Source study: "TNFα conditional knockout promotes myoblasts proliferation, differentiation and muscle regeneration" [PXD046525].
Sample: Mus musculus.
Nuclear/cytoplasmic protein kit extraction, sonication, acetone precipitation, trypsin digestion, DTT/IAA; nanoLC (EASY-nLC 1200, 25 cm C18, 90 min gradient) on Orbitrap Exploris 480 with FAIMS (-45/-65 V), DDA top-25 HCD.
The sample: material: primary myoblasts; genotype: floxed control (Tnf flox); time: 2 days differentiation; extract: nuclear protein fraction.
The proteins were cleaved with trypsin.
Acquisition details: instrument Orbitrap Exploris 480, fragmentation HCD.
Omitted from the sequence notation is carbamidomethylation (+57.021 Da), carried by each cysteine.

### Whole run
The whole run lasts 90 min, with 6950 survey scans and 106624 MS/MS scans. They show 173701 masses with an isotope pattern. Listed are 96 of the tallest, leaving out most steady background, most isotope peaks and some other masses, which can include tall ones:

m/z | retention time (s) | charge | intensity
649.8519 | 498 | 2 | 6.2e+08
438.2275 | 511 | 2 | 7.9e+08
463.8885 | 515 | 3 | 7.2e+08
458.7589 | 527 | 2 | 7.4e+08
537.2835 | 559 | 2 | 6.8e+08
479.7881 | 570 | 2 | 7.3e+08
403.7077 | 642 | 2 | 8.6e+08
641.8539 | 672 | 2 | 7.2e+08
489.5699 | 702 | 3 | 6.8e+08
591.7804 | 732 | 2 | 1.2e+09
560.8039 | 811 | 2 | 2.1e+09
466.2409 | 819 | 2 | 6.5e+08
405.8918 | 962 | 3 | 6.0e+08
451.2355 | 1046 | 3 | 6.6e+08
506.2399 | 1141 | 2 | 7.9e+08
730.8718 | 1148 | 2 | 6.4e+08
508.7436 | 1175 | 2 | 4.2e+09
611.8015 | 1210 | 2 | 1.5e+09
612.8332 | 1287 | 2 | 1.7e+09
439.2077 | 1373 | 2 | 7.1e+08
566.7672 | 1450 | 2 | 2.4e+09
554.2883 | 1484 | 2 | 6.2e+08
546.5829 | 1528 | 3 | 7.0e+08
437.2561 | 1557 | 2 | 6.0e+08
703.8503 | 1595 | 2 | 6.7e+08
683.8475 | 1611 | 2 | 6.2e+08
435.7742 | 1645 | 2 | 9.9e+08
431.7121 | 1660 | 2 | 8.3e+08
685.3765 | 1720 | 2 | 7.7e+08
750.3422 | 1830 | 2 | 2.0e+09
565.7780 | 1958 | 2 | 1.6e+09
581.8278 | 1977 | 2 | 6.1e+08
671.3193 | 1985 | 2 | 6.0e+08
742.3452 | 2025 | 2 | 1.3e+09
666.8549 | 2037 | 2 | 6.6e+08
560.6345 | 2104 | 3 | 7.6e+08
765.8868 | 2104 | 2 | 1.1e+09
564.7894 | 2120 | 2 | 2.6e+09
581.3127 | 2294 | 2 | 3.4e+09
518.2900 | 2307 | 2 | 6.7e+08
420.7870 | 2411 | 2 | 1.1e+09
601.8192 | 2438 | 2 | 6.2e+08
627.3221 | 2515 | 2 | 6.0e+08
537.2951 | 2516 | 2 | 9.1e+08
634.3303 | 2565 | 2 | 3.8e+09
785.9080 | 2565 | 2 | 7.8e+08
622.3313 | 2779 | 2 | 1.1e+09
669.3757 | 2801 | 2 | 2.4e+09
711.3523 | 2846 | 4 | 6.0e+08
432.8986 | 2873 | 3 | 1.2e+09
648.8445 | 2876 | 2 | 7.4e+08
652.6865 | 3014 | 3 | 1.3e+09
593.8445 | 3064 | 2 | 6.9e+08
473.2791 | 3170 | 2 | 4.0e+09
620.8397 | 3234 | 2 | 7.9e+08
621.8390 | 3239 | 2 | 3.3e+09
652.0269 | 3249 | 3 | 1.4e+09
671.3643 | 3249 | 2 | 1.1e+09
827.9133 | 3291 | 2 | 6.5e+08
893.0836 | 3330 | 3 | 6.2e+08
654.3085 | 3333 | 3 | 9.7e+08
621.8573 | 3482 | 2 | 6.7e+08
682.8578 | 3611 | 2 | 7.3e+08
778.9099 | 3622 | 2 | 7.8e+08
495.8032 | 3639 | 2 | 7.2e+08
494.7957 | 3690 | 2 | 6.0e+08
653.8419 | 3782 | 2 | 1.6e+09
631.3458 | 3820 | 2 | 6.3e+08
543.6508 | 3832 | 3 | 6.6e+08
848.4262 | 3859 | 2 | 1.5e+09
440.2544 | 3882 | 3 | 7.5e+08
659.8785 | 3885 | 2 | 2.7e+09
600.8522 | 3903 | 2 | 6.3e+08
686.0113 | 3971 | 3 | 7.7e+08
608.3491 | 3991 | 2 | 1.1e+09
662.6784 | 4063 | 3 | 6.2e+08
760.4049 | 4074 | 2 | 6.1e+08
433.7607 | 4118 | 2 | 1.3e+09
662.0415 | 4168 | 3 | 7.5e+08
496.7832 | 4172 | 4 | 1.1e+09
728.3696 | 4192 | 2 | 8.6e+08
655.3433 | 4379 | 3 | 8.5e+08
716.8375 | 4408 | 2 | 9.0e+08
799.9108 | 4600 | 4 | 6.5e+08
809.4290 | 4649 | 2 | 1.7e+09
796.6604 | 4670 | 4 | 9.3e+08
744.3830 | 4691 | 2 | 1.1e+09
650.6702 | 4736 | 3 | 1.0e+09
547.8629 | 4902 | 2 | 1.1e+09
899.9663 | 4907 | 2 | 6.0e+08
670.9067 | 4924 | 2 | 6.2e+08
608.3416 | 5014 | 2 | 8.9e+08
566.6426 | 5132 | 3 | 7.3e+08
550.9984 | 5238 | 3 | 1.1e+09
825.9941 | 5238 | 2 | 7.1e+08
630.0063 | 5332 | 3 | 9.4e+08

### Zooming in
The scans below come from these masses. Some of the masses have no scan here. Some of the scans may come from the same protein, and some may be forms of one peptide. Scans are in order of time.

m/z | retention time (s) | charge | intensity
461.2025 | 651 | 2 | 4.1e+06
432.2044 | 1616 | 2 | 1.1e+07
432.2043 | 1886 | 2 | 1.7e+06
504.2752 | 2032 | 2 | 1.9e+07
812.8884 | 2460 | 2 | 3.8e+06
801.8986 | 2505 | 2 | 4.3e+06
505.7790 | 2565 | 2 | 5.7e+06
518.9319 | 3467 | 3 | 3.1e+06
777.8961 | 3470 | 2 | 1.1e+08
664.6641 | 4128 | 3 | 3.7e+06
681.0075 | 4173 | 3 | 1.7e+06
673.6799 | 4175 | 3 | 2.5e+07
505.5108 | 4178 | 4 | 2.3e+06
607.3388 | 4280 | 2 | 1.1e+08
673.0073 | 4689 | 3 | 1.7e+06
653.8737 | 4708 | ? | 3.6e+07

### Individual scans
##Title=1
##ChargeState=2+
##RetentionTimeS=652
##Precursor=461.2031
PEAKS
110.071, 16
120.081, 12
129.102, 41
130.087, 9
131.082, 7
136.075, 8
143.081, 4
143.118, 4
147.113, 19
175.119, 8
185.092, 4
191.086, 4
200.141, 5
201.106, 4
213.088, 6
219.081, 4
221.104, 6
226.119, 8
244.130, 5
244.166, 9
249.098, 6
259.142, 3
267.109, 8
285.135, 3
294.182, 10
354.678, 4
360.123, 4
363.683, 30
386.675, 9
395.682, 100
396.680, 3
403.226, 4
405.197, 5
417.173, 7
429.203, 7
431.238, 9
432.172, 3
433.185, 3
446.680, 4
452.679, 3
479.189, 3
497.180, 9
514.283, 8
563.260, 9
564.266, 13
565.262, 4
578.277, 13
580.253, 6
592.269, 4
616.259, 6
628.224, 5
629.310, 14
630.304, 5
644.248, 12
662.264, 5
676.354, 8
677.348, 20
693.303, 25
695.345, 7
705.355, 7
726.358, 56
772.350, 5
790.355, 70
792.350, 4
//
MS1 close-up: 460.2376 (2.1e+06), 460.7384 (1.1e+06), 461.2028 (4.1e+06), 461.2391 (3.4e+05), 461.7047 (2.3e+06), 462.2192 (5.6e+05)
Interpretation: MPDM(ox)HFK
Reliability: 0.99
Matched peaks: {"395.682": "y6++", "790.355": "y6+", "726.358": "y6-CH4SO+", "129.102": "y1-H2O+", "363.683": "y6-CH4SO++", "693.303": "y5+", "147.113": "y1+", "110.071": "imm(H)", "578.277": "y4+", "644.248": "int. PDM(ox)HF", "120.081": "imm(F)", "294.182": "y2+", "130.087": "y1-NH3+", "431.238": "y3+", "386.675": "y6-H2O++", "497.180": "int. PDM(ox)H", "429.203": "precursor-CH4SO++", "213.088": "int. PD", "772.350": "y6-H2O+", "628.224": "b5+", "185.092": "int. PD-CO", "201.106": "a2+", "360.123": "int. PDM(ox)", "285.135": "int. HF", "432.172": "int. M(ox)HF"}

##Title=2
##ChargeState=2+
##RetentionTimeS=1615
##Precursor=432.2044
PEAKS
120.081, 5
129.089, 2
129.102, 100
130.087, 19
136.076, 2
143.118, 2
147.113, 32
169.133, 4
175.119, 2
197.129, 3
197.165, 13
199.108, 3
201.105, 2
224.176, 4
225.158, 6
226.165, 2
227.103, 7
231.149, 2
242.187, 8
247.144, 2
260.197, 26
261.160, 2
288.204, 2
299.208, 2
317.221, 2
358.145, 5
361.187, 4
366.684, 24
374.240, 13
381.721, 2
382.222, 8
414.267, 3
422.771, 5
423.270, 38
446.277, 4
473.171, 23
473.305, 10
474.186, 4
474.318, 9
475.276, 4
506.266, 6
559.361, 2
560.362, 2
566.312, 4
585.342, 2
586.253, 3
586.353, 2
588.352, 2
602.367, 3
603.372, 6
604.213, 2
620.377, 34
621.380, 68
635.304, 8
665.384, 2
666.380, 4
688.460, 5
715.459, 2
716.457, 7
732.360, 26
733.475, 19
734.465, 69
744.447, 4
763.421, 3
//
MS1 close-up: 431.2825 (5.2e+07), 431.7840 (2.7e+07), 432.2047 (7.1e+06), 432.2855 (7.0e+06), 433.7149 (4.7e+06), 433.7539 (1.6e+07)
Interpretation: MPEMN(deam)IK
Reliability: 0.75
Also possible: anything else (0.25)
Matched peaks: {"129.102": "y1-H2O+", "147.113": "y1+", "260.197": "y2+", "732.360": "y6+", "366.684": "y6++", "473.171": "int. PEMN(deam)", "130.087": "y1-NH3+", "242.187": "y2-H2O+", "635.304": "y5+", "506.266": "y4+", "358.145": "b3+", "586.253": "int. PEMN(deam)I", "604.213": "b5+", "201.105": "a2+"}

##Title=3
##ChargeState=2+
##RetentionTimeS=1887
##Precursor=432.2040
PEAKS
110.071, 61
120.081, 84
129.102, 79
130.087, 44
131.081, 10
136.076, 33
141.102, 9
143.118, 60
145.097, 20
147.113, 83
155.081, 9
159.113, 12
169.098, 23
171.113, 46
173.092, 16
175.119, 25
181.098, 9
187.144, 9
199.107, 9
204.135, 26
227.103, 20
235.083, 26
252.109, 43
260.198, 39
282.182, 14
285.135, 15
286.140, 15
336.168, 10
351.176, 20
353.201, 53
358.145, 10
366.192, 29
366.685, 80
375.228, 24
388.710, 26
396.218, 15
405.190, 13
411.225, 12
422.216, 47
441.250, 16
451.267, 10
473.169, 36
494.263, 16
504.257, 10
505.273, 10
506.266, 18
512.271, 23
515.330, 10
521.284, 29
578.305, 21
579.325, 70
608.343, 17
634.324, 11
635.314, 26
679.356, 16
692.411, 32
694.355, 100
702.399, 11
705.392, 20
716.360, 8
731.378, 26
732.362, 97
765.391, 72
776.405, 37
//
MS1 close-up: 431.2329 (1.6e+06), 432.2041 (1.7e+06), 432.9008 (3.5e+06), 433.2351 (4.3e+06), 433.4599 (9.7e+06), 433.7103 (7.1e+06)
Interpretation: MPEMN(deam)IK
Reliability: 0.99
Matched peaks: {"732.362": "y6+", "147.113": "y1+", "366.685": "y6++", "129.102": "y1-H2O+", "130.087": "y1-NH3+", "260.198": "y2+", "473.169": "int. PEMN(deam)", "635.314": "y5+", "375.228": "y3+", "506.266": "y4+", "358.145": "b3+"}

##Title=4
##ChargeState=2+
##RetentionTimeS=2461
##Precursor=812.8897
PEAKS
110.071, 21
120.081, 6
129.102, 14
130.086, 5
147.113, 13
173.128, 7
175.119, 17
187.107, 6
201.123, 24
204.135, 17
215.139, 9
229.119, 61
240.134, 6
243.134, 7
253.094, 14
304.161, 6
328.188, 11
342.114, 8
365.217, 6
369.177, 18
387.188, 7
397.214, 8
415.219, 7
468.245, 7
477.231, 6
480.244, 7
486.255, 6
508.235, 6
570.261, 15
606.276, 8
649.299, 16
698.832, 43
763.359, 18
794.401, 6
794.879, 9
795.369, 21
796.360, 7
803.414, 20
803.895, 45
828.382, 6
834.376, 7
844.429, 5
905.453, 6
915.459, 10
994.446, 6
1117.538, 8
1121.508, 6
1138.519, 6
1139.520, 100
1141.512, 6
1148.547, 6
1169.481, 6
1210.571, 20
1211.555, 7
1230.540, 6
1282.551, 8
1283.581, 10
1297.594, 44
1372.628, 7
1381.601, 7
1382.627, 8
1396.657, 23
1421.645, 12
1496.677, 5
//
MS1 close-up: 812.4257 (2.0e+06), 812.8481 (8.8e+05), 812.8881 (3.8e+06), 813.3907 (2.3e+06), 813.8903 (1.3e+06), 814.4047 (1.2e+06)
Interpretation: VEVSAPDVSIEGSEGK plus a sodium ion in place of a proton (+21.982 Da), site not determined
Reliability: 0.90
Matched peaks: {"1139.520": "y11+", "229.119": "b2+", "1297.594": "y13+", "698.832": "y14++", "201.123": "a2+", "1396.657": "y14+", "763.359": "y15++", "204.135": "y2+", "649.299": "y13++", "570.261": "y11++", "129.102": "y1-H2O+", "147.113": "y1+", "1421.645": "b14+", "328.188": "b3+", "215.139": "int. IE-CO", "606.276": "y6+", "415.219": "b4+", "387.188": "int. EVSA", "243.134": "int. IE", "468.245": "b5-H2O+", "905.453": "y9+", "187.107": "y2-NH3+", "1148.547": "b11+", "477.231": "y5+", "1121.508": "y11-H2O+", "486.255": "b5+", "130.086": "y1-NH3+"}

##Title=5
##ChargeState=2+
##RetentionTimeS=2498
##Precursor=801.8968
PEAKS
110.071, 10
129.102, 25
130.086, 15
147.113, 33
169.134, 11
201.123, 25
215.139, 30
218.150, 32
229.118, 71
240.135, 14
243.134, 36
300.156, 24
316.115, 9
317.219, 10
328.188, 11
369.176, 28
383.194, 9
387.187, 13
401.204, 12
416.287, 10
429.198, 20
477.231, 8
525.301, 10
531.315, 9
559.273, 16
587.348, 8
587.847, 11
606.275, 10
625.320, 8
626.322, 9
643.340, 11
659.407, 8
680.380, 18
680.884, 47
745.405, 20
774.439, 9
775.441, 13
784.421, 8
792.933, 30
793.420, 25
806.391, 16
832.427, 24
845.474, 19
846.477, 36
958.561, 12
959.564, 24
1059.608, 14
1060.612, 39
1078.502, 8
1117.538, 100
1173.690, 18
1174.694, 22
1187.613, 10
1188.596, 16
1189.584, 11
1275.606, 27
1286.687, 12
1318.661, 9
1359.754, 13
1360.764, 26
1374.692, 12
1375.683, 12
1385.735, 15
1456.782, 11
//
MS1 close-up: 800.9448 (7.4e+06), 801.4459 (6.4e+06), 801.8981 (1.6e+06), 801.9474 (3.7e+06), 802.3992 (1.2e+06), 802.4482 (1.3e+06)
Compared with scan 4, the neutral mass is about 21.99 Da lighter. Shared peaks include that scan's b2+, b3+, y1+, y5+ and y6+. Moved by the same mass, divided by the ion's charge: that scan's y11+ to 1117.538, y11++ to 559.273, y13+ to 1275.606, y14+ to 1374.692.
Interpretation: VEVSAPDVSIEGSEGK
Reliability: 0.99
Matched peaks: {"1117.538": "y11+", "229.118": "b2+", "147.113": "y1+", "1275.606": "y13+", "201.123": "a2+", "129.102": "y1-H2O+", "559.273": "y11++", "806.391": "y8+", "130.086": "y1-NH3+", "387.187": "int. EVSA", "1375.683": "y14+ iso1", "1374.692": "y14+", "328.188": "b3+", "606.275": "y6+", "383.194": "int. APDV", "477.231": "y5+"}
Likely co-fragmented peptide: LEGELTLADKDVVAK (2+), giving y2+ 218.150, b2+ 243.134, b3+ 300.156, y3+ 317.219, y4+ 416.287, b4+ 429.198, y5+ 531.315, y6+ 659.407, y7+ 774.439, y8+ 845.474, y9+ 958.561, y10+ 1059.608

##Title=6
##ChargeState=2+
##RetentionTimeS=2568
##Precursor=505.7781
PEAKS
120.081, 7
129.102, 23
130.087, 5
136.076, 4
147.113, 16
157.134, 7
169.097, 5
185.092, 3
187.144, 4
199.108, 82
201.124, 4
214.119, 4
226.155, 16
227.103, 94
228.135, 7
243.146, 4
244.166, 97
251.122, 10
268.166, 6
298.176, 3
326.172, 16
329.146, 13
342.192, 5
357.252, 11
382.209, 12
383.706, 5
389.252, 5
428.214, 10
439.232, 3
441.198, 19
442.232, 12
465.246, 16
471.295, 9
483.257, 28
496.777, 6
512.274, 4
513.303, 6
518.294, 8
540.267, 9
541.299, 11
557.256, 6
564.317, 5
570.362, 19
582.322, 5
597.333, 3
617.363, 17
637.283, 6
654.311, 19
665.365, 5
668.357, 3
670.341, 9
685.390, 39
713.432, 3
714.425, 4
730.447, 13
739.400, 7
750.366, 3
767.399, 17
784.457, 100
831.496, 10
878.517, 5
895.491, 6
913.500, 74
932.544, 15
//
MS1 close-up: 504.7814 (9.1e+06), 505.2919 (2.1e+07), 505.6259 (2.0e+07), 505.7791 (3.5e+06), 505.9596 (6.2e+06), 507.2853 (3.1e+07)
Interpretation: PEVDVNLPK
Reliability: 0.99
Matched peaks: {"784.457": "y7+", "244.166": "y2+", "227.103": "b2+", "199.108": "a2+", "913.500": "y8+", "685.390": "y6+", "129.102": "y1-H2O+", "441.198": "b4+", "654.311": "b6+", "570.362": "y5+", "767.399": "b7+", "226.155": "y2-H2O+", "147.113": "y1+", "326.172": "b3+", "329.146": "int. DVN", "442.232": "int. DVNL", "357.252": "y3+", "428.214": "int. VDVN", "471.295": "y4+", "540.267": "b5+", "228.135": "int. NL", "739.400": "a7+", "637.283": "b6-NH3+", "895.491": "y8-H2O+", "496.777": "precursor-H2O++", "130.087": "y1-NH3+", "512.274": "a5+", "214.119": "int. VN", "750.366": "b7-NH3+", "298.176": "a3+", "668.357": "y6-NH3+"}

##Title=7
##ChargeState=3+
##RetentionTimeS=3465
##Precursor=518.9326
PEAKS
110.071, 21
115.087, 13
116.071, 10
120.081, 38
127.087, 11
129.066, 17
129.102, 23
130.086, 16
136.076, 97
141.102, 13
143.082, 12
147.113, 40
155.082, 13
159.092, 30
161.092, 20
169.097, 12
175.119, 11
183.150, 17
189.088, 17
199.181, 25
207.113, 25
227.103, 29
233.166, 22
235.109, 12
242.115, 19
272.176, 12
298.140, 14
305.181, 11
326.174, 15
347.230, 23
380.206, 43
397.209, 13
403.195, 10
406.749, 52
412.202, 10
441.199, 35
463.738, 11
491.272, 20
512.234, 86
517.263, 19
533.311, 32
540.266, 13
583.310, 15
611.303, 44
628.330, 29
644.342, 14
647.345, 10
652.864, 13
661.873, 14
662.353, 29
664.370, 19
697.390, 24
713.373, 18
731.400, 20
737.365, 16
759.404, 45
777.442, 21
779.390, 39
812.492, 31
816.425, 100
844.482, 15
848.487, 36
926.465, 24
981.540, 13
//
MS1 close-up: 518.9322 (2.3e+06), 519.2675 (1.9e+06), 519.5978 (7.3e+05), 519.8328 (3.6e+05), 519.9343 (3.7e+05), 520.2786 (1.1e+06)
Interpretation: APEVDVQGPEWSLK
Reliability: 0.99
Matched peaks: {"816.425": "y7+", "512.234": "b5+", "759.404": "y6+", "611.303": "b6+", "380.206": "y6++", "147.113": "y1+", "441.199": "int. PEVD", "533.311": "y4+", "159.092": "imm(W)", "662.353": "y5+", "129.102": "y1-H2O+", "347.230": "y3+", "130.086": "y1-NH3+", "326.174": "int. PEV", "583.310": "a6+", "298.140": "b3+", "644.342": "y5-H2O+", "540.266": "int. PEVDV", "397.209": "b4+", "141.102": "a2+", "169.097": "b2+", "463.738": "y8-H2O++"}

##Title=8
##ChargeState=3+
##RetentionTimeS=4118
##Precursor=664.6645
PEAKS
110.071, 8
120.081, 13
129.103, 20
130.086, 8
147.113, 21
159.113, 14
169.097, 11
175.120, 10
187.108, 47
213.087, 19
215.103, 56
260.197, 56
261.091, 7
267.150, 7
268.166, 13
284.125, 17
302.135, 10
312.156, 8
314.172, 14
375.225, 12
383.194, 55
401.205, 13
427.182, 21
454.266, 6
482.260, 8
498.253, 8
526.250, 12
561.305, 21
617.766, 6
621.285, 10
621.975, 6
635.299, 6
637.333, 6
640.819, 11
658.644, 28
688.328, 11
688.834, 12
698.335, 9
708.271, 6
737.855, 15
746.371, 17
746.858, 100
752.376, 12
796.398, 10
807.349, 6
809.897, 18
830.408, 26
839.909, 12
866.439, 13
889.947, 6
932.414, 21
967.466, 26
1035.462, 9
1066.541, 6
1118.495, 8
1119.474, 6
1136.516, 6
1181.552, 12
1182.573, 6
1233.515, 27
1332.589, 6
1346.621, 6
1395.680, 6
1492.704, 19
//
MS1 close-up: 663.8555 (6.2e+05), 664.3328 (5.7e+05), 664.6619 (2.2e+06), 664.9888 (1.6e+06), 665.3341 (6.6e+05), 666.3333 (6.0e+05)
Interpretation: VDVSVPDVDVHGPDWN(deam)LK
Reliability: 0.99
Matched peaks: {"746.858": "y13++", "260.197": "y2+", "215.103": "b2+", "383.194": "b4-H2O+", "187.108": "a2+", "830.408": "y7+", "967.466": "y8+", "147.113": "y1+", "427.182": "int. PDVD", "561.305": "y4+", "129.103": "y1-H2O+", "1492.704": "y13+", "213.087": "int. PD", "284.125": "int. DVS-H2O", "737.855": "y13-H2O++", "314.172": "b3+", "401.205": "b4+", "839.909": "y15++", "375.225": "y3+", "1181.552": "y10+", "526.250": "int. PDVDV", "640.819": "y11++", "796.398": "y14++", "302.135": "int. DVS", "698.335": "y12++", "110.071": "imm(H)", "130.086": "y1-NH3+", "482.260": "b5-H2O+", "312.156": "int. VPD", "1066.541": "y9+"}

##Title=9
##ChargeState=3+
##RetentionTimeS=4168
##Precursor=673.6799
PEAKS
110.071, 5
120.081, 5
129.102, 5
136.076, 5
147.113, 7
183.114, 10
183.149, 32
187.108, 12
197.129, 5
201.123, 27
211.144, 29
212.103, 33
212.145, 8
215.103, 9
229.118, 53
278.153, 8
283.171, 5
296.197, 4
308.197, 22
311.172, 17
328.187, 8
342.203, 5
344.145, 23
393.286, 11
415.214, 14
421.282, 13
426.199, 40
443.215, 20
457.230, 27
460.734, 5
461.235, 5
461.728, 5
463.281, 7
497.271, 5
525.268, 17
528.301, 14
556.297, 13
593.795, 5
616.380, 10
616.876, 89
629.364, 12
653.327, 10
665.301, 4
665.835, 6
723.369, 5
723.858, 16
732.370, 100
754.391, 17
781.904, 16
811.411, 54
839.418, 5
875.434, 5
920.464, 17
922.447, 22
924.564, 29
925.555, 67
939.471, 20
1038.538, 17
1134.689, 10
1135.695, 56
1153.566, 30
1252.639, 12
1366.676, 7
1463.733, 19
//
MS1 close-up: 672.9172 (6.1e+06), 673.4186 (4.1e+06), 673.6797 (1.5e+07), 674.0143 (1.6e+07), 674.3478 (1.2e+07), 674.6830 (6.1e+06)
Interpretation: LDIDVPNVDVQGPELHMK
Reliability: 0.99
Matched peaks: {"732.370": "y13++", "811.411": "y7+", "229.118": "b2+", "426.199": "int. DVPN", "212.103": "int. PN", "1153.566": "y10+", "457.230": "b4+", "201.123": "a2+", "344.145": "int. DID", "922.447": "y8-NH3+", "939.471": "y8+", "443.215": "int. DIDV", "1463.733": "y13+", "525.268": "int. PNVDV", "1038.538": "y9+", "754.391": "y6+", "311.172": "int. VPN", "781.904": "y14++", "723.858": "y13-NH3++", "415.214": "y3+", "528.301": "y4+", "556.297": "b5+", "1252.639": "y11+", "187.108": "int. DV-CO", "653.327": "int. PNVDVQ", "215.103": "int. DV", "328.187": "int. IDV", "278.153": "y2+", "147.113": "y1+", "1366.676": "y12+", "461.728": "y8-NH3++", "342.203": "b3+", "839.418": "y15++", "110.071": "imm(H)", "461.235": "y8-H2O++", "197.129": "int. VP", "129.102": "y1-H2O+", "723.369": "y13-H2O++"}
Likely co-fragmented peptide: LPPIPVVPVSAQK (2+), giving b2+ 211.144, b3+ 308.197, b4+ 421.282, y6+ 629.364, y11+ 1134.689

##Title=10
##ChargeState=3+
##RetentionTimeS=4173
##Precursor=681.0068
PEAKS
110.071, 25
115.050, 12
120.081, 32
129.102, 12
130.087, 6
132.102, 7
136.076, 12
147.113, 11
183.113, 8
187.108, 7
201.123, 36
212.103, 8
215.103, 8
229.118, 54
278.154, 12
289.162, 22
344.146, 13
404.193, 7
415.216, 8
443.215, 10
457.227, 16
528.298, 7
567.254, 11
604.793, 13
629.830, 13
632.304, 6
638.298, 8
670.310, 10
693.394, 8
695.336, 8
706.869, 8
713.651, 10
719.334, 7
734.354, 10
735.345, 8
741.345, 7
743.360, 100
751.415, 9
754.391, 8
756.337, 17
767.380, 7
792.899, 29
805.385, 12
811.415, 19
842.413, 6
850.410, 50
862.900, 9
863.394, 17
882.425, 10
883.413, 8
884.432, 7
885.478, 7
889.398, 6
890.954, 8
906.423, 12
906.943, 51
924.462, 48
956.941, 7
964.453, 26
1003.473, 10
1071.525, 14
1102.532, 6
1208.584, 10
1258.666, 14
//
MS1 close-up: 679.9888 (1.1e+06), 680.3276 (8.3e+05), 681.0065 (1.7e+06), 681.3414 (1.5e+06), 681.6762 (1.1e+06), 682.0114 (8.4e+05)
Compared with scan 9, this peptide measures about 21.98 Da heavier. Recurring here: that scan's b2+, b4+, y1+, y2+, y3+, y4+, y6+ and y7+. Moved by the same mass, divided by the ion's charge: that scan's y13++ to 743.360, y14++ to 792.899, y15++ to 850.410.
Interpretation: LDIDVPNVDVQGPELHMK, carrying a sodium ion in place of a proton (+21.982 Da) at an undetermined site
Reliability: 0.90
Matched peaks: {"743.360": "y13++", "229.118": "b2+", "906.943": "y16++", "850.410": "y15++", "201.123": "a2+", "792.899": "y14++", "964.453": "y17++", "110.071": "imm(H)", "811.415": "y7+", "457.227": "b4+", "344.146": "int. DID", "129.102": "y1-H2O+", "278.154": "y2+", "147.113": "y1+", "734.354": "y13-H2O++", "443.215": "int. DIDV", "1003.473": "b9+", "882.425": "b16++", "415.216": "y3+", "754.391": "y6+", "212.103": "int. PN", "215.103": "int. DV", "187.108": "int. DV-CO", "767.380": "b7+", "528.298": "y4+", "130.087": "y1-NH3+", "1102.532": "b10+"}

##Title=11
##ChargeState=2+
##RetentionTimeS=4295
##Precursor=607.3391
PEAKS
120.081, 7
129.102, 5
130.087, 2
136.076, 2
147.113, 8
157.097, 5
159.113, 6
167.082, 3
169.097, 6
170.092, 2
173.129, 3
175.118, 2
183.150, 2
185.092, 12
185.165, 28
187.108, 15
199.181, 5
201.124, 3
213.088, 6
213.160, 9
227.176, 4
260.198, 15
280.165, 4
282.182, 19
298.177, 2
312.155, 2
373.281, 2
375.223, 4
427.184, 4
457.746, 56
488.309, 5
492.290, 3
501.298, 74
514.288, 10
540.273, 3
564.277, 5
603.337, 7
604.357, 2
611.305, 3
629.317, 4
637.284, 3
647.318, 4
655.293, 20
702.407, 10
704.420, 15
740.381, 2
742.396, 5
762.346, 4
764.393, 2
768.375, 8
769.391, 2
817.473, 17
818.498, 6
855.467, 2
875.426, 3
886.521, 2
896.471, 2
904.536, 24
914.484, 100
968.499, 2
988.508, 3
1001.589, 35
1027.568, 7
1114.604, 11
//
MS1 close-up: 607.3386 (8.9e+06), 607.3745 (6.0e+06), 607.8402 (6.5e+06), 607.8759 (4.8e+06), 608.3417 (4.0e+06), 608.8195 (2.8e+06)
Interpretation: VSLPDVDLDLK
Reliability: 0.99
Matched peaks: {"914.484": "y8+", "457.746": "y8++", "655.293": "int. PDVDLD", "282.182": "b3-H2O+", "187.108": "b2+", "260.198": "y2+", "185.092": "int. PD-CO", "1114.604": "y10+", "702.407": "y6+", "514.288": "y9++", "147.113": "y1+", "1027.568": "y9+", "603.337": "y5+", "159.113": "a2+", "213.088": "int. PD", "169.097": "b2-H2O+", "129.102": "y1-H2O+", "488.309": "y4+", "280.165": "int. SLP-H2O", "375.223": "y3+", "427.184": "int. PDVD", "173.129": "int. SL-CO", "201.124": "int. SL", "896.471": "y8-H2O+", "130.087": "y1-NH3+", "298.177": "int. SLP", "312.155": "int. PDV"}

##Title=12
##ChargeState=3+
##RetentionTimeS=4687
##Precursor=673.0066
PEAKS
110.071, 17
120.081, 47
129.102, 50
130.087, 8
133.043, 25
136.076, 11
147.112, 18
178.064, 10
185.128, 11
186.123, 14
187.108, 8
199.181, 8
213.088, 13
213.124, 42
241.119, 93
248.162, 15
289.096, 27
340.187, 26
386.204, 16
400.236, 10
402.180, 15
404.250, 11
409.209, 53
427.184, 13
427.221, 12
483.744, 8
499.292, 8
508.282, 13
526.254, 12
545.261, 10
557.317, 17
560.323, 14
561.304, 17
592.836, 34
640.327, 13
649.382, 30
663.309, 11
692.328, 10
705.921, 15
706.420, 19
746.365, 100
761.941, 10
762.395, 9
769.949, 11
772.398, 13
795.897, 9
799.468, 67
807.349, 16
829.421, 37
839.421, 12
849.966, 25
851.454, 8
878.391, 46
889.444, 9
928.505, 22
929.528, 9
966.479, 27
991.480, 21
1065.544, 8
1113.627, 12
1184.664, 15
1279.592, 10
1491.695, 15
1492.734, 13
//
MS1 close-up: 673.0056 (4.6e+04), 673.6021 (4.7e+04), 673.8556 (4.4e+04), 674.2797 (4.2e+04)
Interpretation: (+26)-VDVSVPDVDVHGPDWNLK
Reliability: 0.85
Also possible: anything else (0.15)
Matched peaks: {"746.365": "y13++", "241.119": "b2+", "409.209": "b4-H2O+", "129.102": "y1-H2O+", "213.124": "a2+", "829.421": "y7+", "966.479": "y8+", "340.187": "b3+", "147.112": "y1+", "110.071": "imm(H)", "560.323": "y4+", "772.398": "y6+", "213.088": "int. PD", "640.327": "y11++", "508.282": "b5-H2O+", "427.184": "int. PDVD", "526.254": "int. PDVDV", "427.221": "b4+", "839.421": "y15++", "663.309": "int. PDVDVH", "795.897": "y14++", "130.087": "y1-NH3+", "187.108": "int. VS", "1065.544": "y9+", "483.744": "y8++"}

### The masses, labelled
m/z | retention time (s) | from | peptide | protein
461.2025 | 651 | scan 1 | MPDM(ox)HFK | Ahnak
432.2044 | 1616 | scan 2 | MPEMN(deam)IK (uncertain) | Ahnak, if the peptide is right
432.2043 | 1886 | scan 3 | MPEMN(deam)IK | Ahnak
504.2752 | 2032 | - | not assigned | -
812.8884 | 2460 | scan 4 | VEVSAPDVSIEGSEGK plus a sodium ion in place of a proton (+21.982 Da), site not determined | Ahnak
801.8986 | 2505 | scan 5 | VEVSAPDVSIEGSEGK | Ahnak
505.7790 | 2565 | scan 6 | PEVDVNLPK | Ahnak
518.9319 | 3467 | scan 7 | APEVDVQGPEWSLK | Ahnak
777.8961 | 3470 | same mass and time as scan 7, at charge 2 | APEVDVQGPEWSLK | Ahnak
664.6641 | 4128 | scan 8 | VDVSVPDVDVHGPDWN(deam)LK | Ahnak
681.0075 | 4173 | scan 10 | LDIDVPNVDVQGPELHMK with a sodium ion in place of a proton (+21.982 Da) (unlocalised) | Ahnak
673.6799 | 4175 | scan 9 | LDIDVPNVDVQGPELHMK | Ahnak
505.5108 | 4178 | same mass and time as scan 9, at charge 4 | LDIDVPNVDVQGPELHMK | Ahnak
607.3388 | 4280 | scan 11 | VSLPDVDLDLK | Ahnak
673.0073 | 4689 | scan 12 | (+26)-VDVSVPDVDVHGPDWNLK | Ahnak
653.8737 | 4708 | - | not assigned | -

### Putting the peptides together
- Scans 1, 3, 4, 5, 6, 7, 8, 9, 10, 11 and 12: 8 peptides of AHNAK nucleoprotein (Ahnak, E9Q616). These scans cover residues 766-774, 784-799, 858-875, 935-941, 979-996, 1066-1076, 1111-1124 and 1184-1190 of its 5656 residues. Scan 2 may belong here too.